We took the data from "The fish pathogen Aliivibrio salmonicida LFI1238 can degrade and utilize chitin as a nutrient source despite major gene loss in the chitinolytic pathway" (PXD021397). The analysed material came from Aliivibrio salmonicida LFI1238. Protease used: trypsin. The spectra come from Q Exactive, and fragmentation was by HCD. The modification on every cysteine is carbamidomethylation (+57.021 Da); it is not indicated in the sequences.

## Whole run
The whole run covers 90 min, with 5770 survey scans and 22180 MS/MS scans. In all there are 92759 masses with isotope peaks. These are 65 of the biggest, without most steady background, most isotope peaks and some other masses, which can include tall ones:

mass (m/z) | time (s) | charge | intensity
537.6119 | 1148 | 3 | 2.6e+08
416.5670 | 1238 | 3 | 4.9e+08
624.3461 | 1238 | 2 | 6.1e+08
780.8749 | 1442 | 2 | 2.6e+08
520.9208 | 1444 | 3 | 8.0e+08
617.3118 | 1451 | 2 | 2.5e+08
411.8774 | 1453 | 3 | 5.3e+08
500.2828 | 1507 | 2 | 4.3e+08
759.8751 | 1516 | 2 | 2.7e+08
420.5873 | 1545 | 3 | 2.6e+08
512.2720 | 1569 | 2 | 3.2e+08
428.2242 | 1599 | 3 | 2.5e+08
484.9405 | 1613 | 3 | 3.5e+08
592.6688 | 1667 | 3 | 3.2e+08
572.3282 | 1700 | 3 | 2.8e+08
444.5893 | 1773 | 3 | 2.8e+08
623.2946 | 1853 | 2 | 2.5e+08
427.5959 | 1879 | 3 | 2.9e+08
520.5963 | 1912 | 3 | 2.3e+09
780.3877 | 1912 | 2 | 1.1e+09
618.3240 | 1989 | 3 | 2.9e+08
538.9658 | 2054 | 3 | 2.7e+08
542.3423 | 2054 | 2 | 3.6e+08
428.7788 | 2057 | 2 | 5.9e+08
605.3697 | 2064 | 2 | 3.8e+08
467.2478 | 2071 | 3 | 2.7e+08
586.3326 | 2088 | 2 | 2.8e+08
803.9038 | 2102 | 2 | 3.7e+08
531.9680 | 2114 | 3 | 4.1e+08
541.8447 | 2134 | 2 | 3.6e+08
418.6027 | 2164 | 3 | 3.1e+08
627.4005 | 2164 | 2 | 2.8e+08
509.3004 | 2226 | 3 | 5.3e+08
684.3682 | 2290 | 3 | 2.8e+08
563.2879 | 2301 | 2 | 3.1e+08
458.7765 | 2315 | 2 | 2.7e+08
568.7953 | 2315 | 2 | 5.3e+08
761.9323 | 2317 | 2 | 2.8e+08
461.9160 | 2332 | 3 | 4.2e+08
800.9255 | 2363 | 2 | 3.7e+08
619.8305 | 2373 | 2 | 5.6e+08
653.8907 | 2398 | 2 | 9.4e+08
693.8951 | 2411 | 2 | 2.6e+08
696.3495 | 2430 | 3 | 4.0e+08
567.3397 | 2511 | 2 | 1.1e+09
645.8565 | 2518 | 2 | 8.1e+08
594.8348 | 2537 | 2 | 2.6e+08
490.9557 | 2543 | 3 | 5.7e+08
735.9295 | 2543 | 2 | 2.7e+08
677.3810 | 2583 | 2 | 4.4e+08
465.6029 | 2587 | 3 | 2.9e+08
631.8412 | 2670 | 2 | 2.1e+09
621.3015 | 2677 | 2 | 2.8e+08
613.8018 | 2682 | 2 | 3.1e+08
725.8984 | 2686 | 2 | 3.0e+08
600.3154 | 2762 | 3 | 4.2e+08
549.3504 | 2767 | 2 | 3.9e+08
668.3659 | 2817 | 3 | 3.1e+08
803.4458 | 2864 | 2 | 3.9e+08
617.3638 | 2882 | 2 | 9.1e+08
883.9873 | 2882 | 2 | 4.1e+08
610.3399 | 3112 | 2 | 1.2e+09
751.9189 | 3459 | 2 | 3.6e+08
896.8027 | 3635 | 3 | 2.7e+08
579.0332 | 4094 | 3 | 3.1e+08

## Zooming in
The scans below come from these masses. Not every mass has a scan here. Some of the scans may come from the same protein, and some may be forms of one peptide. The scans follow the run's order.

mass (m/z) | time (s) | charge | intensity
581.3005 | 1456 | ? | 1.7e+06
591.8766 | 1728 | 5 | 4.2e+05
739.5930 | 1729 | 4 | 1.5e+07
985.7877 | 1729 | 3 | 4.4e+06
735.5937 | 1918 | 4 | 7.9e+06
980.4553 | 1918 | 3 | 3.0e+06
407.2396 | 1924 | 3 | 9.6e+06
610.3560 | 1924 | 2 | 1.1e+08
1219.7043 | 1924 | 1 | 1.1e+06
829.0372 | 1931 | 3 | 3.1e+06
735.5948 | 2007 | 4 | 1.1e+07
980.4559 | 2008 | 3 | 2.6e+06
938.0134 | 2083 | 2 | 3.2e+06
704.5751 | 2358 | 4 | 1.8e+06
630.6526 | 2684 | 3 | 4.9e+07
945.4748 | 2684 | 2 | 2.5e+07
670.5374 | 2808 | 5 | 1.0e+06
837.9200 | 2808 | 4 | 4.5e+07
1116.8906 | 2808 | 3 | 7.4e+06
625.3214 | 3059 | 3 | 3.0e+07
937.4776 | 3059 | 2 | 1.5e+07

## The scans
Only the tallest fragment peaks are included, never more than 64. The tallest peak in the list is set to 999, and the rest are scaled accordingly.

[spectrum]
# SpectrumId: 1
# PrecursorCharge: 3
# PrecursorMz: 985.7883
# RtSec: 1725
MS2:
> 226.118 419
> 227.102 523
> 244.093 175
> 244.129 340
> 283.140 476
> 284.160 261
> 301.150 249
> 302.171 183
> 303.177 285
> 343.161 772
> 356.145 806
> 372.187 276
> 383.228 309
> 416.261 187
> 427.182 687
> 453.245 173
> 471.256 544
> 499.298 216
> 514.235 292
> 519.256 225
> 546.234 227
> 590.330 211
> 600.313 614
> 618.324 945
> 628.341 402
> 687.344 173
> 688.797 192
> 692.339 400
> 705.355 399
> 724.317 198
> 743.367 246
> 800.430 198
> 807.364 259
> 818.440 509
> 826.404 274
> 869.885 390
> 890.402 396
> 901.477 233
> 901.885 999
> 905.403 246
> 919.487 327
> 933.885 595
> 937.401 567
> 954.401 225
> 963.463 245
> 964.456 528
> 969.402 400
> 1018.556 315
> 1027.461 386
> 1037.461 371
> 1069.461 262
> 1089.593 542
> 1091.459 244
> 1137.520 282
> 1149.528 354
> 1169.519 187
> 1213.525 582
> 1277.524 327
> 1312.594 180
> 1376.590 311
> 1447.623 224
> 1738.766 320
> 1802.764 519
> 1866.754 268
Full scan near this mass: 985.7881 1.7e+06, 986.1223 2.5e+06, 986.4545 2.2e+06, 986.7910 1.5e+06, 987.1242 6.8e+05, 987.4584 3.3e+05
Ranked matches:
* VAGDKFSITVAPEEAYGEHM[Oxidation]DEM[Oxidation]IQR (prob. 0.99)
From: Peptidyl-prolyl cis-trans isomerase (slyD, B6EPN3)
Fragment annotation: 303.177 y2 +QR, 416.261 y3 +I, 692.339 y5 +EM[Oxidation], 807.364 y6 +D, 954.401 y7 +M[Oxidation], 1091.459 y8 +H, 546.234 y8^2+, 1277.524 y10 +GE, 1866.754 y15, 933.885 y15^2+, 969.402 y16^2+ +A, 1069.461 y18^2+ +TV, 1169.519 y20^2+ +SI, 343.161 b4, 471.256 b5 +K, 618.324 b6 +F, 705.355 b7 +S, 818.440 b8 +I, 919.487 b9 +T, 1018.556 b10 +V, 1089.593 b11 +A, 499.298 y4-CH4SO, 628.341 y5-CH4SO, 743.367 y6-CH4SO, 890.402 y7-CH4SO, 1027.461 y8-CH4SO, 514.235 y8-CH4SO^2+, 1213.525 y10-CH4SO, 1376.590 y11-CH4SO, 1447.623 y12-CH4SO, 1802.764 y15-CH4SO, 901.885 y15-CH4SO^2+, 937.401 y16-CH4SO^2+, 1037.461 y18-CH4SO^2+, 1137.520 y20-CH4SO^2+, 453.245 b5-H2O, 600.313 b6-H2O, 301.150 b6-NH3^2+, 687.344 b7-H2O, 800.430 b8-H2O, 901.477 b9-H2O, 590.330 a6, 964.456 precursor-CH4SO^3+, 227.102 PE internal, 244.093 AGD internal, 244.129 DK internal, 284.160 SIT-H2O internal, 302.171 SIT internal, 356.145 PEE internal, 372.187 AGDK internal, 427.182 APEE internal

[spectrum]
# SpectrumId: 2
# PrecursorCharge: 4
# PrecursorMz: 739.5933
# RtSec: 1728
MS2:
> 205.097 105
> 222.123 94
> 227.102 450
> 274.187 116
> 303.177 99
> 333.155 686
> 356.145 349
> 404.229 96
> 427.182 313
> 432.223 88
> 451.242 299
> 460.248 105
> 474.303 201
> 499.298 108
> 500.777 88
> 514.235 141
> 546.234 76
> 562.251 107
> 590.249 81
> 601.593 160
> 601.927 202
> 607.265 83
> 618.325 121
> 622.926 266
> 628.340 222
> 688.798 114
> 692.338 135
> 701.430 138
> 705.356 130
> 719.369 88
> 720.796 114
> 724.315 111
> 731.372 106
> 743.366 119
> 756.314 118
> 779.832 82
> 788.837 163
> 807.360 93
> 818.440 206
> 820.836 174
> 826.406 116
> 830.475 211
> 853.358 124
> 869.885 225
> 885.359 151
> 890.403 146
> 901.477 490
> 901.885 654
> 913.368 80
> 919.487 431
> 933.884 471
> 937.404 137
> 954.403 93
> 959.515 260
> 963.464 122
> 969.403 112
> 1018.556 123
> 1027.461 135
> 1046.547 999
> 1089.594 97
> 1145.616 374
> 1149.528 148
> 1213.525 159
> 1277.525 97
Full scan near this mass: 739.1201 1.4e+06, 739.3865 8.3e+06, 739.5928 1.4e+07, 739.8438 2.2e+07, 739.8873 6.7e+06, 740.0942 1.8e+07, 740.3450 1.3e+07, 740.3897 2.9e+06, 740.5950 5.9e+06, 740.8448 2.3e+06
The same neutral mass as scan 1, in a different charge state and at about the same time. Recurring here: that scan's y2, y5, y6, y7, y8^2+, y10, y15^2+ and y16^2+.
Ranked matches:
* VAGDKFSITVAPEEAYGEHM[Oxidation]DEM[Oxidation]IQR (prob. 0.99)
From: Peptidyl-prolyl cis-trans isomerase (slyD, B6EPN3)
Fragment annotation: 303.177 y2 +QR, 692.338 y5 +EM[Oxidation]I, 807.360 y6 +D, 954.403 y7 +M[Oxidation], 546.234 y8^2+ +H, 1277.525 y10 +GE, 720.796 y11^2+ +Y, 756.314 y12^2+ +A, 820.836 y13^2+ +E, 885.359 y14^2+ +E, 933.884 y15^2+ +P, 622.926 y15^3+, 969.403 y16^2+ +A, 618.325 b6, 705.356 b7 +S, 818.440 b8 +I, 919.487 b9 +T, 460.248 b9^2+, 1018.556 b10 +V, 1089.594 b11 +A, 499.298 y4-CH4SO, 628.340 y5-CH4SO, 743.366 y6-CH4SO, 890.403 y7-CH4SO, 1027.461 y8-CH4SO, 514.235 y8-CH4SO^2+, 1213.525 y10-CH4SO, 688.798 y11-CH4SO^2+, 724.315 y12-CH4SO^2+, 788.837 y13-CH4SO^2+, 853.358 y14-CH4SO^2+, 901.885 y15-CH4SO^2+, 937.404 y16-CH4SO^2+, 901.477 b9-H2O, 451.242 b9-H2O^2+, 500.777 b10-H2O^2+, 356.145 PEE internal, 427.182 APEE internal, 590.249 PEEAY internal
Likely also present: FGQVSEENITVVR (2+, m/z 739.39): 205.097 b2, 274.187 y2, 333.155 b3, 432.223 b4, 474.303 y4, 701.430 y6, 830.475 y7, 959.515 y8, 1046.547 y9, 1145.616 y10

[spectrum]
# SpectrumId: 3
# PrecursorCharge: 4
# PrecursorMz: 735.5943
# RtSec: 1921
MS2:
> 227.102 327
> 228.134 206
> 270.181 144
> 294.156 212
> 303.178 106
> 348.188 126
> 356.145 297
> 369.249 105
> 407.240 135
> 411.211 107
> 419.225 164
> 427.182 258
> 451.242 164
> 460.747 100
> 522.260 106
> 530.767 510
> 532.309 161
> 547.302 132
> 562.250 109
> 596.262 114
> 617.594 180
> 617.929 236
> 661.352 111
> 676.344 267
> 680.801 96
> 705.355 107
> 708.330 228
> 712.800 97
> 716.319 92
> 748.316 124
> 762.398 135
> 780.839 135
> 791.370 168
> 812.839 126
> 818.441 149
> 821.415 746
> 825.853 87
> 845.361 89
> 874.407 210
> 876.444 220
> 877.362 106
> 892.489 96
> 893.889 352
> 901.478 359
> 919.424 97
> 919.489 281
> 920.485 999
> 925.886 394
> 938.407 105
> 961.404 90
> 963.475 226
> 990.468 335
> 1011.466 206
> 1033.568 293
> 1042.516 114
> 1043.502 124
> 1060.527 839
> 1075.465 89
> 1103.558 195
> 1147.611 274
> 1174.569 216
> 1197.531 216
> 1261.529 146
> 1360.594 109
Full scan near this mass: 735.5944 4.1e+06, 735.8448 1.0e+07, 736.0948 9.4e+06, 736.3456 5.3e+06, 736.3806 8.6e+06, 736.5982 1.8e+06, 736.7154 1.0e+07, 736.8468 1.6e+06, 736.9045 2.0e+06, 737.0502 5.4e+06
Against scan 1, the neutral mass is about 15.99 Da lighter. The peaks in common include that scan's b7, b8, b9 and y2. Shifted by that mass: scan 1's y5 to 676.344, y6 to 791.370, y7 to 938.407, y8 to 1075.465, y10 to 1261.529.
Ranked matches:
* VAGDKFSITVAPEEAYGEHM[Oxidation]DEMIQR (prob. 0.99)
From: Peptidyl-prolyl cis-trans isomerase (slyD, B6EPN3)
Fragment annotation: 303.178 y2 +QR, 547.302 y4 +MI, 676.344 y5 +E, 791.370 y6 +D, 938.407 y7 +M[Oxidation], 1075.465 y8 +H, 1261.529 y10 +GE, 712.800 y11^2+ +Y, 748.316 y12^2+ +A, 812.839 y13^2+ +E, 877.362 y14^2+ +E, 925.886 y15^2+ +P, 617.594 y15^3+, 961.404 y16^2+ +A, 228.134 b3 +VAG, 705.355 b7, 818.441 b8 +I, 919.489 b9 +T, 874.407 y7-CH4SO, 1011.466 y8-CH4SO, 1197.531 y10-CH4SO, 1360.594 y11-CH4SO, 680.801 y11-CH4SO^2+, 716.319 y12-CH4SO^2+, 780.839 y13-CH4SO^2+, 845.361 y14-CH4SO^2+, 893.889 y15-CH4SO^2+, 901.478 b9-H2O, 451.242 b9-H2O^2+, 356.145 PEE internal, 427.182 APEE internal, 617.929 y15^3+ isotope
Likely also present: IGVVIAGEGDAETLK (2+, m/z 736.40): 270.181 b3, 369.249 b4, 990.468 y10, 1103.558 y11

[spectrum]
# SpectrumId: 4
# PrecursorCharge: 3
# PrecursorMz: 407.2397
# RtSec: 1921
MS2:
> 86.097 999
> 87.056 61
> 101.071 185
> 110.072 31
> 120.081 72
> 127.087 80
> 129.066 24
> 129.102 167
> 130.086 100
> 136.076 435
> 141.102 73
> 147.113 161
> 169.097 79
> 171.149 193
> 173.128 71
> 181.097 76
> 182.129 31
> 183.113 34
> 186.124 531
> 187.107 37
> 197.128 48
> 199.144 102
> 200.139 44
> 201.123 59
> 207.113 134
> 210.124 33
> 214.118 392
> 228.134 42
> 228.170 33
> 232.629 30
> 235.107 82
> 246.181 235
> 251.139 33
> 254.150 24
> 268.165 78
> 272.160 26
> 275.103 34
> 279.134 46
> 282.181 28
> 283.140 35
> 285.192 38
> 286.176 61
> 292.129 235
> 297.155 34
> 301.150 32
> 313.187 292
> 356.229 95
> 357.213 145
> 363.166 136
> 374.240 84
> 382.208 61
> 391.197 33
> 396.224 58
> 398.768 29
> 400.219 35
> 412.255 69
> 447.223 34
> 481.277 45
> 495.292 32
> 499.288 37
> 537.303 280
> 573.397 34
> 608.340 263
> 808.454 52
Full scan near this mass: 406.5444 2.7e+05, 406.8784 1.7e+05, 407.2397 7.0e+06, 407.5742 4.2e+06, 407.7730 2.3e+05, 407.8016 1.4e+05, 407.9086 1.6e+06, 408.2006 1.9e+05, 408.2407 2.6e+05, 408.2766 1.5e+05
Ranked matches:
* NVVVSLAYQVK (prob. 0.99)
From: Peptidyl-prolyl cis-trans isomerase (slyD, B6EPN3)
Fragment annotation: 147.113 y1 +K, 246.181 y2 +V, 374.240 y3 +Q, 537.303 y4 +Y, 608.340 y5 +A, 808.454 y7 +SL, 214.118 b2 +NV, 313.187 b3 +V, 412.255 b4 +V, 499.288 b5 +S, 129.102 y1-H2O, 130.086 y1-NH3, 228.170 y2-H2O, 356.229 y3-H2O, 357.213 y3-NH3, 481.277 b5-H2O, 87.056 a1, 186.124 a2, 285.192 a3, 169.097 VS-H2O internal, 171.149 VV-CO internal, 173.128 SL-CO internal, 183.113 SL-H2O internal, 187.107 VS internal, 199.144 VV internal, 200.139 QV-CO internal, 201.123 SL internal, 207.113 AY-CO internal, 228.134 QV internal, 235.107 AY internal, 254.150 SLA-H2O internal, 268.165 VVS-H2O internal, 272.160 SLA internal, 286.176 VVS internal, 292.129 YQ internal, 363.166 AYQ internal, 391.197 YQV internal, 86.097 immonium L/I, 101.071 immonium Q, 136.076 immonium Y

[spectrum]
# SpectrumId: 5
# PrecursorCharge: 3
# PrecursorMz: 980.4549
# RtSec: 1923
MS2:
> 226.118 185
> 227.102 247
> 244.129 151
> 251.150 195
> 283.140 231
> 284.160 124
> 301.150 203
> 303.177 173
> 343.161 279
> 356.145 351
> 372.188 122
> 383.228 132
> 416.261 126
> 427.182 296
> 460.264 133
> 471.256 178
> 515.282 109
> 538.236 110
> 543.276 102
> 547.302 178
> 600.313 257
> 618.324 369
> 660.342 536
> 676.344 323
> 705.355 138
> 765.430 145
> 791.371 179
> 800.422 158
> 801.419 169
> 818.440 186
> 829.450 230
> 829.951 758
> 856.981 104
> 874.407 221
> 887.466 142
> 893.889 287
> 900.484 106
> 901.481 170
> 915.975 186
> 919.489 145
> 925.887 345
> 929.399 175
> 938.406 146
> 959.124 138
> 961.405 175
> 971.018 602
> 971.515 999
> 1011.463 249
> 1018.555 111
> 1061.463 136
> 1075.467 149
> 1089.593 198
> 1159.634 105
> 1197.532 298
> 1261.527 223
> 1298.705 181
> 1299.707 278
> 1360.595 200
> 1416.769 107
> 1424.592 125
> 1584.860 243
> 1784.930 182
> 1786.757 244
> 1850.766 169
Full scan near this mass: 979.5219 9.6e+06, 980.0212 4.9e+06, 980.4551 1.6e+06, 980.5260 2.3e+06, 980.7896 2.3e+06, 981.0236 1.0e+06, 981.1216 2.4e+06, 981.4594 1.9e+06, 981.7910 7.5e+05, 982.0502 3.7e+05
The same neutral mass as scan 3, at another charge and at about the same time. Recurring here: scan 3's y4, y5, y6, y7, y8, y10, y15^2+ and y16^2+.
Ranked matches:
* VAGDKFSITVAPEEAYGEHM[Oxidation]DEMIQR (prob. 0.99)
From: Peptidyl-prolyl cis-trans isomerase (slyD, B6EPN3)
Fragment annotation: 303.177 y2 +QR, 416.261 y3 +I, 547.302 y4 +M, 676.344 y5 +E, 791.371 y6 +D, 938.406 y7 +M[Oxidation], 1075.467 y8 +H, 538.236 y8^2+, 1261.527 y10 +GE, 1424.592 y11 +Y, 1850.766 y15, 925.887 y15^2+, 961.405 y16^2+ +A, 1061.463 y18^2+ +TV, 343.161 b4, 471.256 b5 +K, 618.324 b6 +F, 705.355 b7 +S, 818.440 b8 +I, 919.489 b9 +T, 1018.555 b10 +V, 1089.593 b11 +A, 874.407 y7-CH4SO, 1011.463 y8-CH4SO, 1197.532 y10-CH4SO, 1360.595 y11-CH4SO, 1786.757 y15-CH4SO, 893.889 y15-CH4SO^2+, 600.313 b6-H2O, 301.150 b6-NH3^2+, 800.422 b8-H2O, 801.419 b8-NH3, 901.481 b9-H2O, 959.124 precursor-CH4SO^3+, 356.145 PEE internal, 372.188 AGDK internal, 427.182 APEE internal

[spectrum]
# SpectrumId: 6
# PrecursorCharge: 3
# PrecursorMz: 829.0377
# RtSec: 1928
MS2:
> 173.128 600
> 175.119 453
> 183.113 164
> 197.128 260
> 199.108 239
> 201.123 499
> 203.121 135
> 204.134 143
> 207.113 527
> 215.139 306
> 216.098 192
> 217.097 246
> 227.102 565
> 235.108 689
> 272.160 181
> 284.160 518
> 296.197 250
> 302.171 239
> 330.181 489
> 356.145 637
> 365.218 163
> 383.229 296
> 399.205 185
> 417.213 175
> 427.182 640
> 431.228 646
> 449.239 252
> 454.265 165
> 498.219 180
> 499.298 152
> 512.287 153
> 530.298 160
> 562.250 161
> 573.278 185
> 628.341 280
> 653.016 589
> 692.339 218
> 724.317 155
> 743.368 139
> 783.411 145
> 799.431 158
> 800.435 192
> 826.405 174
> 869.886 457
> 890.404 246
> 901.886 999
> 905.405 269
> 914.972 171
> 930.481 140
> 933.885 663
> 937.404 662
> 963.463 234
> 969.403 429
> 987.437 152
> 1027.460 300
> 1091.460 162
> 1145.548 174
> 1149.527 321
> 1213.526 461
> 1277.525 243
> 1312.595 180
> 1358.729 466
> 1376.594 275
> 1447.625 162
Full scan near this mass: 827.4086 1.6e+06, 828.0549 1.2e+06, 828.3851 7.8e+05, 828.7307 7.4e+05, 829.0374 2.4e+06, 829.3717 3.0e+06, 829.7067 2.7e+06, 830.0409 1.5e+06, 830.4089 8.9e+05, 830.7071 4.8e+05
Against scan 1, this peptide measures about 470.25 Da lighter. The peaks in common include that scan's y5, y8, y10, y15^2+ and y16^2+. Moved by the same mass: that scan's b7 to 235.108 (b2 here), b9 to 449.239 (b4 here).
Ranked matches:
* FSITVAPEEAYGEHM[Oxidation]DEM[Oxidation]IQR (prob. 0.90)
From: Peptidyl-prolyl cis-trans isomerase (slyD, B6EPN3)
Fragment annotation: 175.119 y1 +R, 692.339 y5, 1091.460 y8 +HM[Oxidation]D, 1277.525 y10 +GE, 933.885 y15^2+, 969.403 y16^2+ +A, 235.108 b2 +FS, 449.239 b4 +IT, 499.298 y4-CH4SO, 628.341 y5-CH4SO, 743.368 y6-CH4SO, 890.404 y7-CH4SO, 1027.460 y8-CH4SO, 1213.526 y10-CH4SO, 1376.594 y11-CH4SO, 1447.625 y12-CH4SO, 901.886 y15-CH4SO^2+, 937.404 y16-CH4SO^2+, 217.097 b2-H2O, 330.181 b3-H2O, 431.228 b4-H2O, 530.298 b5-H2O, 207.113 a2, 272.160 TVA internal, 284.160 SIT-H2O internal, 302.171 SIT internal, 356.145 PEE internal, 427.182 APEE internal

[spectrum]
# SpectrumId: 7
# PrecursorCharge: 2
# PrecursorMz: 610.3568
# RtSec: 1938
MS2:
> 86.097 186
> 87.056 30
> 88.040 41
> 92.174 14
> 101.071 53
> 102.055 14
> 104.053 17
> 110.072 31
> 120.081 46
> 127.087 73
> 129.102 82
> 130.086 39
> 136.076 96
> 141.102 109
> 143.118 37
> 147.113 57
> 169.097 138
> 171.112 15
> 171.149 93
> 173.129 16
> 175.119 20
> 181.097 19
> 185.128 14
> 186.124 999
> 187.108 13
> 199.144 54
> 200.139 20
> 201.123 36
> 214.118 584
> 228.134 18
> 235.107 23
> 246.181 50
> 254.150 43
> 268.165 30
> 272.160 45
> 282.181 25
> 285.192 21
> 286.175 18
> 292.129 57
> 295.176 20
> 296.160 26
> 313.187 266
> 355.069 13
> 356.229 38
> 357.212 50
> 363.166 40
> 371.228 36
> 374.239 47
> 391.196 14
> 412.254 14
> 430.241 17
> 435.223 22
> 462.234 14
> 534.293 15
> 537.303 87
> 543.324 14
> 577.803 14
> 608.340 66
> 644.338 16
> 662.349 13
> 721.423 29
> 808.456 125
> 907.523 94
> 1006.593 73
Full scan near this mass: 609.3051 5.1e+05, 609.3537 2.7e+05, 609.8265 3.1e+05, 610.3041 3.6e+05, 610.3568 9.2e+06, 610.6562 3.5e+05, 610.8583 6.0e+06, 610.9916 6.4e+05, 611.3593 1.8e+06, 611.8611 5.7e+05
Same neutral mass as scan 4, in a different charge state and at about the same time. Shared peaks include that scan's b3, b4, y1, y2, y3, y4, y5 and y7.
Ranked matches:
* NVVVSLAYQVK (prob. 0.99)
From: Peptidyl-prolyl cis-trans isomerase (slyD, B6EPN3)
Fragment annotation: 147.113 y1 +K, 246.181 y2 +V, 374.239 y3 +Q, 537.303 y4 +Y, 608.340 y5 +A, 721.423 y6 +L, 808.456 y7 +S, 907.523 y8 +V, 1006.593 y9 +V, 214.118 b2 +NV, 313.187 b3 +V, 412.254 b4 +V, 129.102 y1-H2O, 130.086 y1-NH3, 356.229 y3-H2O, 357.212 y3-NH3, 295.176 b3-H2O, 296.160 b3-NH3, 87.056 a1, 186.124 a2, 285.192 a3, 169.097 VS-H2O internal, 171.149 VV-CO internal, 173.129 SL-CO internal, 185.128 LA internal, 187.108 VS internal, 199.144 VV internal, 200.139 QV-CO internal, 201.123 SL internal, 228.134 QV internal, 235.107 AY internal, 254.150 SLA-H2O internal, 268.165 VVS-H2O internal, 272.160 SLA internal, 286.175 VVS internal, 292.129 YQ internal, 363.166 AYQ internal, 371.228 VSLA internal, 391.196 YQV internal, 435.223 SLAY internal, 462.234 AYQV internal, 86.097 immonium L/I, 101.071 immonium Q, 136.076 immonium Y

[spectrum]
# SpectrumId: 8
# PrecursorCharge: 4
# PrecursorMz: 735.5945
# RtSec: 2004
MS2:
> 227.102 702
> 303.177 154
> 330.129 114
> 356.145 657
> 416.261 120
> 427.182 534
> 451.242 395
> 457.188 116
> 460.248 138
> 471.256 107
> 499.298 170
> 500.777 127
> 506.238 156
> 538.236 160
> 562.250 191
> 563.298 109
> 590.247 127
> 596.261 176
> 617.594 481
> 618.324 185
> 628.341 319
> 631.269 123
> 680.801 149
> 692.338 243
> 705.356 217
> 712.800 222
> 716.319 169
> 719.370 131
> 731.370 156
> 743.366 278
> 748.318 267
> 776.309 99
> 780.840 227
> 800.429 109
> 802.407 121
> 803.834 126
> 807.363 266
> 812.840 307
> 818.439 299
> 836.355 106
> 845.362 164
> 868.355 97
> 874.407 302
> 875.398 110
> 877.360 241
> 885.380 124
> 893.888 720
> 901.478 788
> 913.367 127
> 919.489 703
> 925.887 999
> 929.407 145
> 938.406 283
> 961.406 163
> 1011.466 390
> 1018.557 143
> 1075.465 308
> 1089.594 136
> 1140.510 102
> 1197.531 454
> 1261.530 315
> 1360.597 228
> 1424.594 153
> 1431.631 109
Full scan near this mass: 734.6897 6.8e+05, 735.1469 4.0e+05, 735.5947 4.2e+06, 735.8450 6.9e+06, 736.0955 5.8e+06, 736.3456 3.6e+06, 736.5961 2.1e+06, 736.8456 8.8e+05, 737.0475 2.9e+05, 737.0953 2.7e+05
Same precursor as scan 3. A modification may sit on another residue here, which would move the fragments between the two sites. The peaks in common include that scan's y10, y11^2+, y12^2+, y13^2+, y14^2+, y15^2+, y15^3+ and y16^2+.
Ranked matches:
* VAGDKFSITVAPEEAYGEHMDEM[Oxidation]IQR (prob. 0.99)
From: Peptidyl-prolyl cis-trans isomerase (slyD, B6EPN3)
Fragment annotation: 303.177 y2 +QR, 416.261 y3 +I, 563.298 y4 +M[Oxidation], 692.338 y5 +E, 807.363 y6 +D, 938.406 y7 +M, 1075.465 y8 +H, 538.236 y8^2+, 1261.530 y10 +GE, 631.269 y10^2+, 1424.594 y11 +Y, 712.800 y11^2+, 748.318 y12^2+ +A, 812.840 y13^2+ +E, 877.360 y14^2+ +E, 925.887 y15^2+ +P, 617.594 y15^3+, 961.406 y16^2+ +A, 471.256 b5, 618.324 b6 +F, 705.356 b7 +S, 818.439 b8 +I, 919.489 b9 +T, 460.248 b9^2+, 1018.557 b10 +V, 1089.594 b11 +A, 499.298 y4-CH4SO, 628.341 y5-CH4SO, 743.366 y6-CH4SO, 874.407 y7-CH4SO, 1011.466 y8-CH4SO, 506.238 y8-CH4SO^2+, 1140.510 y9-CH4SO, 1197.531 y10-CH4SO, 1360.597 y11-CH4SO, 680.801 y11-CH4SO^2+, 1431.631 y12-CH4SO, 716.319 y12-CH4SO^2+, 780.840 y13-CH4SO^2+, 803.834 y13-H2O^2+, 845.362 y14-CH4SO^2+, 868.355 y14-H2O^2+, 893.888 y15-CH4SO^2+, 929.407 y16-CH4SO^2+, 800.429 b8-H2O, 901.478 b9-H2O, 451.242 b9-H2O^2+, 500.777 b10-H2O^2+, 227.102 PE internal, 330.129 EEA internal, 356.145 PEE internal, 427.182 APEE internal, 590.247 PEEAY internal

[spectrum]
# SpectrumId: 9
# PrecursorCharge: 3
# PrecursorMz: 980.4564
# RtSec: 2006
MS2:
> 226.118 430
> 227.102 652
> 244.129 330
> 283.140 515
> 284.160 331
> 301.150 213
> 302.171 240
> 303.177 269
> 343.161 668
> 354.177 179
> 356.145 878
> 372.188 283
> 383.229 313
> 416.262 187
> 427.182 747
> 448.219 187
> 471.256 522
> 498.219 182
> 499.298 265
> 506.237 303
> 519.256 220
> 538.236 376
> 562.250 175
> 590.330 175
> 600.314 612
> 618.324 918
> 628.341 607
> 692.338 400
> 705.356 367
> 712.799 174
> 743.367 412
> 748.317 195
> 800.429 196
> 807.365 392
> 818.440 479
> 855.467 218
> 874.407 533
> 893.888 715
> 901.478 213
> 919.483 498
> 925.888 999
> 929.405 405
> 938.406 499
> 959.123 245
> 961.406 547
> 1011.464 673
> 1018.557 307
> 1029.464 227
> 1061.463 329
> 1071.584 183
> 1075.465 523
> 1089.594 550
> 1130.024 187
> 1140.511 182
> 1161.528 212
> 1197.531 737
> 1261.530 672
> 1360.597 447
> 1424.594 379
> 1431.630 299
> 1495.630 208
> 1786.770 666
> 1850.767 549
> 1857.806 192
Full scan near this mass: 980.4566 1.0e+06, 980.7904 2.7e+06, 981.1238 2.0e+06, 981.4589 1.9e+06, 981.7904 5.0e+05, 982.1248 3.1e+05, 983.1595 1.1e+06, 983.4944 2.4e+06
Same neutral mass as scan 3, at another charge. A modification may sit on another residue here, which would move the fragments between the two sites. Recurring here: scan 3's y2, y7, y8, y10, y11^2+, y12^2+, y15^2+ and y16^2+.
Ranked matches:
* VAGDKFSITVAPEEAYGEHMDEM[Oxidation]IQR (prob. 0.99)
From: Peptidyl-prolyl cis-trans isomerase (slyD, B6EPN3)
Fragment annotation: 303.177 y2 +QR, 416.262 y3 +I, 692.338 y5 +EM[Oxidation], 807.365 y6 +D, 938.406 y7 +M, 1075.465 y8 +H, 538.236 y8^2+, 1261.530 y10 +GE, 1424.594 y11 +Y, 712.799 y11^2+, 1495.630 y12 +A, 748.317 y12^2+, 1850.767 y15 +PEE, 925.888 y15^2+, 961.406 y16^2+ +A, 1061.463 y18^2+ +TV, 1161.528 y20^2+ +SI, 343.161 b4, 471.256 b5 +K, 618.324 b6 +F, 705.356 b7 +S, 818.440 b8 +I, 919.483 b9 +T, 1018.557 b10 +V, 1089.594 b11 +A, 499.298 y4-CH4SO, 628.341 y5-CH4SO, 743.367 y6-CH4SO, 874.407 y7-CH4SO, 1011.464 y8-CH4SO, 506.237 y8-CH4SO^2+, 1140.511 y9-CH4SO, 1197.531 y10-CH4SO, 1360.597 y11-CH4SO, 1431.630 y12-CH4SO, 1786.770 y15-CH4SO, 893.888 y15-CH4SO^2+, 1857.806 y16-CH4SO, 929.405 y16-CH4SO^2+, 1029.464 y18-CH4SO^2+, 600.314 b6-H2O, 301.150 b6-NH3^2+, 800.429 b8-H2O, 901.478 b9-H2O, 1071.584 b11-H2O, 590.330 a6, 959.123 precursor-CH4SO^3+, 227.102 PE internal, 244.129 DK internal, 284.160 SIT-H2O internal, 302.171 SIT internal, 356.145 PEE internal, 372.188 AGDK internal, 427.182 APEE internal, 448.219 GDKF internal

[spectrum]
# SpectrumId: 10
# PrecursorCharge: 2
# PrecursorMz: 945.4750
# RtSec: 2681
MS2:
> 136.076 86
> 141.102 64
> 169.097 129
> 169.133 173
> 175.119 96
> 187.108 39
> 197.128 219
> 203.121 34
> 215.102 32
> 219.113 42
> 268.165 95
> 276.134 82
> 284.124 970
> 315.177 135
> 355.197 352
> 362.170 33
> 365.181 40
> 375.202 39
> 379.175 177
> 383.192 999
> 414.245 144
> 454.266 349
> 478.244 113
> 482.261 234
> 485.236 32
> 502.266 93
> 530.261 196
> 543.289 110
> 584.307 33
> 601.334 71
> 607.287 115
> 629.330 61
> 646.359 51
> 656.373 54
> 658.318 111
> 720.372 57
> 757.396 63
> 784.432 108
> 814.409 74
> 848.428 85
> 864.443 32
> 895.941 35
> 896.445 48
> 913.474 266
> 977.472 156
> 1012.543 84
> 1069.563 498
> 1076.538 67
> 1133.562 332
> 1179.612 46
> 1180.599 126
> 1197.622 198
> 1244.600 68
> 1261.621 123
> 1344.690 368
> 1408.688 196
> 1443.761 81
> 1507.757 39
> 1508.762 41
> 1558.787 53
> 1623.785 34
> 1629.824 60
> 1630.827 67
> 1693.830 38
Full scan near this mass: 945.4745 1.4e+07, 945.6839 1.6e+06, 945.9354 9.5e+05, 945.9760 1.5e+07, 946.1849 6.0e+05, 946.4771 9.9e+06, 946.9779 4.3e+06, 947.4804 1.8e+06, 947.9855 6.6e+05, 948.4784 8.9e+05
Ranked matches:
* VPADVFQGVEQIEVGM[Oxidation]R (prob. 0.99)
From: Peptidyl-prolyl cis-trans isomerase (slyD, B6EPN3)
Fragment annotation: 175.119 y1 +R, 379.175 y3 +GM[Oxidation], 478.244 y4 +V, 607.287 y5 +E, 720.372 y6 +I, 848.428 y7 +Q, 977.472 y8 +E, 1076.538 y9 +V, 1133.562 y10 +G, 1261.621 y11 +Q, 1408.688 y12 +F, 1507.757 y13 +V, 1693.830 y15 +AD, 895.941 y16^2+ +P, 197.128 b2 +VP, 268.165 b3 +A, 383.192 b4 +D, 482.261 b5 +V, 629.330 b6 +F, 814.409 b8 +QG, 913.474 b9 +V, 315.177 y3-CH4SO, 414.245 y4-CH4SO, 543.289 y5-CH4SO, 656.373 y6-CH4SO, 784.432 y7-CH4SO, 1012.543 y9-CH4SO, 530.261 y9-NH3^2+, 1069.563 y10-CH4SO, 1197.622 y11-CH4SO, 1244.600 y11-NH3, 1344.690 y12-CH4SO, 1443.761 y13-CH4SO, 1558.787 y14-CH4SO, 1629.824 y15-CH4SO, 365.181 b4-H2O, 896.445 b9-NH3, 169.133 a2, 355.197 a4, 454.266 a5, 601.334 a6, 141.102 PA-CO internal, 169.097 PA internal, 187.108 DV-CO internal, 215.102 DV internal, 276.134 FQ internal, 284.124 PAD internal, 362.170 DVF internal, 375.202 VFQ internal, 658.318 PADVFQ internal, 1508.762 y13 isotope, 1630.827 y15-CH4SO isotope

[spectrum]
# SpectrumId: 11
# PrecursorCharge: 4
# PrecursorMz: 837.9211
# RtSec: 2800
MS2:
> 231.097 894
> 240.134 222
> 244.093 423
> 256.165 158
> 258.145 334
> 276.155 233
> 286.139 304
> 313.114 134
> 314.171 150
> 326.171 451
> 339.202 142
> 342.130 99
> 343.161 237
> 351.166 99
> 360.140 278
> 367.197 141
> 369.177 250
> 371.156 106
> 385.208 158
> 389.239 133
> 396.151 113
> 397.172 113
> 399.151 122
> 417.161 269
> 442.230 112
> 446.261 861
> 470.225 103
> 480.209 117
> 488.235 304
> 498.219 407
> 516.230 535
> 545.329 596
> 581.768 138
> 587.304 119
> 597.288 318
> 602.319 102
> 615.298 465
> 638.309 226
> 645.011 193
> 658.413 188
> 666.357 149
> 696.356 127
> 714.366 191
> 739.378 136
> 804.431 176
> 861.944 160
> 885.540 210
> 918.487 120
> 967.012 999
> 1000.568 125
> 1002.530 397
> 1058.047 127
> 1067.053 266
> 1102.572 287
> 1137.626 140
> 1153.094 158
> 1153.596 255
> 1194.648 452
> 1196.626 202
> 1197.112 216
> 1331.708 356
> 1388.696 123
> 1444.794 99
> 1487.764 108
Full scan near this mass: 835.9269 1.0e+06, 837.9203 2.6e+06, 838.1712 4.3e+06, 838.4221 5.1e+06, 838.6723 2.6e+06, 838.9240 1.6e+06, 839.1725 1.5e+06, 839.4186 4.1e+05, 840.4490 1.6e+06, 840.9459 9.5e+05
Ranked matches:
* TEEGVVVDQSTAEAPLDYLHGHDNLIVGLEK (prob. 0.99)
From: Peptidyl-prolyl cis-trans isomerase (slyD, B6EPN3)
Fragment annotation: 276.155 y2 +EK, 389.239 y3 +L, 446.261 y4 +G, 545.329 y5 +V, 658.413 y6 +I, 885.540 y8 +NL, 1000.568 y9 +D, 1137.626 y10 +H, 1194.648 y11 +G, 1331.708 y12 +H, 666.357 y12^2+, 1444.794 y13 +L, 804.431 y14^2+ +Y, 861.944 y15^2+ +D, 918.487 y16^2+ +L, 967.012 y17^2+ +P, 645.011 y17^3+, 1002.530 y18^2+ +A, 1067.053 y19^2+ +E, 1102.572 y20^2+ +A, 1153.094 y21^2+ +T, 231.097 b2 +TE, 360.140 b3 +E, 417.161 b4 +G, 516.230 b5 +V, 615.298 b6 +V, 714.366 b7 +V, 258.145 y2-H2O, 1058.047 y19-H2O^2+, 342.130 b3-H2O, 399.151 b4-H2O, 498.219 b5-H2O, 597.288 b6-H2O, 696.356 b7-H2O, 488.235 a5, 587.304 a6, 244.093 DQ internal, 256.165 GVV internal, 286.139 EGV internal, 314.171 VVD internal, 326.171 PLD internal, 343.161 VDQ internal, 369.177 AEAP internal, 385.208 EGVV internal, 442.230 VVDQ internal, 602.319 PLDYL internal, 739.378 PLDYLH internal, 1153.596 y21^2+ isotope

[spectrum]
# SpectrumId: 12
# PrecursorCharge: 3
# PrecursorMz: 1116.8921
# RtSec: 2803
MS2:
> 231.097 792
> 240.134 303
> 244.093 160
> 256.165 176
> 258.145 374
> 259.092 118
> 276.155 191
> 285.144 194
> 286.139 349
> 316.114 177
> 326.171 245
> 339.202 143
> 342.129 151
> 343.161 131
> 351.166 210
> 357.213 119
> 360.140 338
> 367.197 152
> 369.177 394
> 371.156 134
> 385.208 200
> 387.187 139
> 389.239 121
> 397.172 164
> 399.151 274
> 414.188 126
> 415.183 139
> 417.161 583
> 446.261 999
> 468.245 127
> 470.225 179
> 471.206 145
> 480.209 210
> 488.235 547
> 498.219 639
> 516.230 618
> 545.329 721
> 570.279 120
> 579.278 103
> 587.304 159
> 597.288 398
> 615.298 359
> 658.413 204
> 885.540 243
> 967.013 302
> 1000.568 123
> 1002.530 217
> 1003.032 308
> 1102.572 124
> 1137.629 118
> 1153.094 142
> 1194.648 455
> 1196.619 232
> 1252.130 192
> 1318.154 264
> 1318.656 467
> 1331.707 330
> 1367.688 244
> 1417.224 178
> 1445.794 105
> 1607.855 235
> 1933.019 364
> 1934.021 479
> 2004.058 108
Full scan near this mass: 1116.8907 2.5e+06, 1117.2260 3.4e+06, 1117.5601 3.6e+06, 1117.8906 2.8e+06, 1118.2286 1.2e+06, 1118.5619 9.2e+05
The same neutral mass as scan 11, in a different charge state and at about the same time. Shared peaks include scan 11's y9, y10, y11, y12, y17^2+, y18^2+, y20^2+ and y21^2+.
Ranked matches:
* TEEGVVVDQSTAEAPLDYLHGHDNLIVGLEK (prob. 0.99)
From: Peptidyl-prolyl cis-trans isomerase (slyD, B6EPN3)
Fragment annotation: 276.155 y2 +EK, 389.239 y3 +L, 446.261 y4 +G, 545.329 y5 +V, 658.413 y6 +I, 885.540 y8 +NL, 1000.568 y9 +D, 1137.629 y10 +H, 1194.648 y11 +G, 1331.707 y12 +H, 1607.855 y14 +YL, 1933.019 y17 +PLD, 967.013 y17^2+, 2004.058 y18 +A, 1002.530 y18^2+, 1102.572 y20^2+ +AE, 1153.094 y21^2+ +T, 1196.619 y22^2+ +S, 1318.154 y24^2+ +DQ, 1367.688 y25^2+ +V, 1417.224 y26^2+ +V, 231.097 b2 +TE, 360.140 b3 +E, 417.161 b4 +G, 516.230 b5 +V, 615.298 b6 +V, 258.145 y2-H2O, 1252.130 y23-NH3^2+, 342.129 b3-H2O, 399.151 b4-H2O, 498.219 b5-H2O, 597.288 b6-H2O, 488.235 a5, 587.304 a6, 244.093 DQ internal, 256.165 GVV internal, 259.092 EE internal, 286.139 EGV internal, 316.114 EEG internal, 326.171 PLD internal, 343.161 VDQ internal, 369.177 AEAP internal, 385.208 EGVV internal, 415.183 EEGV internal, 1003.032 y18^2+ isotope, 1318.656 y24^2+ isotope, 1934.021 y17 isotope

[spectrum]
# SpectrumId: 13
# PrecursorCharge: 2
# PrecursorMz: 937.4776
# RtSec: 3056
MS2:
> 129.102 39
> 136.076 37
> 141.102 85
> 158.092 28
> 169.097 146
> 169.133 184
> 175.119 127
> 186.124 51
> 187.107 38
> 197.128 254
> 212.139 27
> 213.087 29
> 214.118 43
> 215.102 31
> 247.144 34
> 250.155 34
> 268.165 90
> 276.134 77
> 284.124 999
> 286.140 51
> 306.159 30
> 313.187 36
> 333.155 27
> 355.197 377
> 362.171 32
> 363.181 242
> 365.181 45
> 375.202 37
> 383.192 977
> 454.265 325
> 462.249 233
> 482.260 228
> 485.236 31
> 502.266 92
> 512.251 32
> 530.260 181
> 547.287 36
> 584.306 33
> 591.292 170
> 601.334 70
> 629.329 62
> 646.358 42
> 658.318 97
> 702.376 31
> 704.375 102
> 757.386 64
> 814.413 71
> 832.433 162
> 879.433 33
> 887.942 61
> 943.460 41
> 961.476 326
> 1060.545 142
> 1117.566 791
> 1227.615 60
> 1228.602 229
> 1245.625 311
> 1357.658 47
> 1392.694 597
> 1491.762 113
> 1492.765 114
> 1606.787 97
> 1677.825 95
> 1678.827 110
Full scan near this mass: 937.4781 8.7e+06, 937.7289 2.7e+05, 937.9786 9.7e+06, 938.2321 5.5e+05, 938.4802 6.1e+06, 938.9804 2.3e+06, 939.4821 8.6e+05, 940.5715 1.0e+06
Relative to scan 10, the neutral mass is about 15.99 Da lighter. Recurring here: that scan's b2, b3, b4, b5, b6, b8 and y1. Moved by the same mass: that scan's y3 to 363.181, y4 to 462.249, y5 to 591.292, y6 to 704.375, y7 to 832.433.
Ranked matches:
* VPADVFQGVEQIEVGMR (prob. 0.99)
From: Peptidyl-prolyl cis-trans isomerase (slyD, B6EPN3)
Fragment annotation: 175.119 y1 +R, 306.159 y2 +M, 363.181 y3 +G, 462.249 y4 +V, 591.292 y5 +E, 704.375 y6 +I, 832.433 y7 +Q, 961.476 y8 +E, 1060.545 y9 +V, 1117.566 y10 +G, 1245.625 y11 +Q, 1392.694 y12 +F, 1491.762 y13 +V, 1606.787 y14 +D, 1677.825 y15 +A, 887.942 y16^2+ +P, 197.128 b2 +VP, 268.165 b3 +A, 383.192 b4 +D, 482.260 b5 +V, 629.329 b6 +F, 757.386 b7 +Q, 814.413 b8 +G, 158.092 y1-NH3, 943.460 y8-H2O, 1227.615 y11-H2O, 1228.602 y11-NH3, 879.433 y16-NH3^2+, 250.155 b3-H2O, 365.181 b4-H2O, 169.133 a2, 355.197 a4, 454.265 a5, 601.334 a6, 141.102 PA-CO internal, 169.097 PA internal, 187.107 DV-CO internal, 215.102 DV internal, 247.144 VF internal, 276.134 FQ internal, 284.124 PAD internal, 286.140 ADV internal, 333.155 FQG internal, 362.171 DVF internal, 375.202 VFQ internal, 530.260 PADVF internal, 658.318 PADVFQ internal, 1492.765 y13 isotope, 1678.827 y15 isotope

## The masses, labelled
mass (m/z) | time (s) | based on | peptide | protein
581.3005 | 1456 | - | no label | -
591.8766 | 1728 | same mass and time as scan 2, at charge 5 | VAGDKFSITVAPEEAYGEHM[Oxidation]DEM[Oxidation]IQR | slyD
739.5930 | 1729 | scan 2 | VAGDKFSITVAPEEAYGEHM[Oxidation]DEM[Oxidation]IQR | slyD
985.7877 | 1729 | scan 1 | VAGDKFSITVAPEEAYGEHM[Oxidation]DEM[Oxidation]IQR | slyD
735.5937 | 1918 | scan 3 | VAGDKFSITVAPEEAYGEHM[Oxidation]DEMIQR | slyD
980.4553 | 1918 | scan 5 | VAGDKFSITVAPEEAYGEHM[Oxidation]DEMIQR | slyD
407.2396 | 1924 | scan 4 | NVVVSLAYQVK | slyD
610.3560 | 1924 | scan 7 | NVVVSLAYQVK | slyD
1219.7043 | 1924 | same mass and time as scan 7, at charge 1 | NVVVSLAYQVK | slyD
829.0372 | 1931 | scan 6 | FSITVAPEEAYGEHM[Oxidation]DEM[Oxidation]IQR | slyD
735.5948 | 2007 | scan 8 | VAGDKFSITVAPEEAYGEHMDEM[Oxidation]IQR | slyD
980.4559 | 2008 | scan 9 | VAGDKFSITVAPEEAYGEHMDEM[Oxidation]IQR | slyD
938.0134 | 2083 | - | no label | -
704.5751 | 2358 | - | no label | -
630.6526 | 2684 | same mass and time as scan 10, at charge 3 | VPADVFQGVEQIEVGM[Oxidation]R | slyD
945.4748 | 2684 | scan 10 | VPADVFQGVEQIEVGM[Oxidation]R | slyD
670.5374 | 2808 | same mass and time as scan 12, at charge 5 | TEEGVVVDQSTAEAPLDYLHGHDNLIVGLEK | slyD
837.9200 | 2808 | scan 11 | TEEGVVVDQSTAEAPLDYLHGHDNLIVGLEK | slyD
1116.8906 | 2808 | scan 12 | TEEGVVVDQSTAEAPLDYLHGHDNLIVGLEK | slyD
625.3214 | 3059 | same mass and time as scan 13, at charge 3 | VPADVFQGVEQIEVGMR | slyD
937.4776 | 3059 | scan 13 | VPADVFQGVEQIEVGMR | slyD

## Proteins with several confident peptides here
- Scans 1, 2, 3, 4, 5, 6, 7, 8, 9, 10, 11, 12 and 13: 5 peptides of Peptidyl-prolyl cis-trans isomerase (slyD, B6EPN3). These scans cover residues 6-47 and 53-95 of its 196 residues.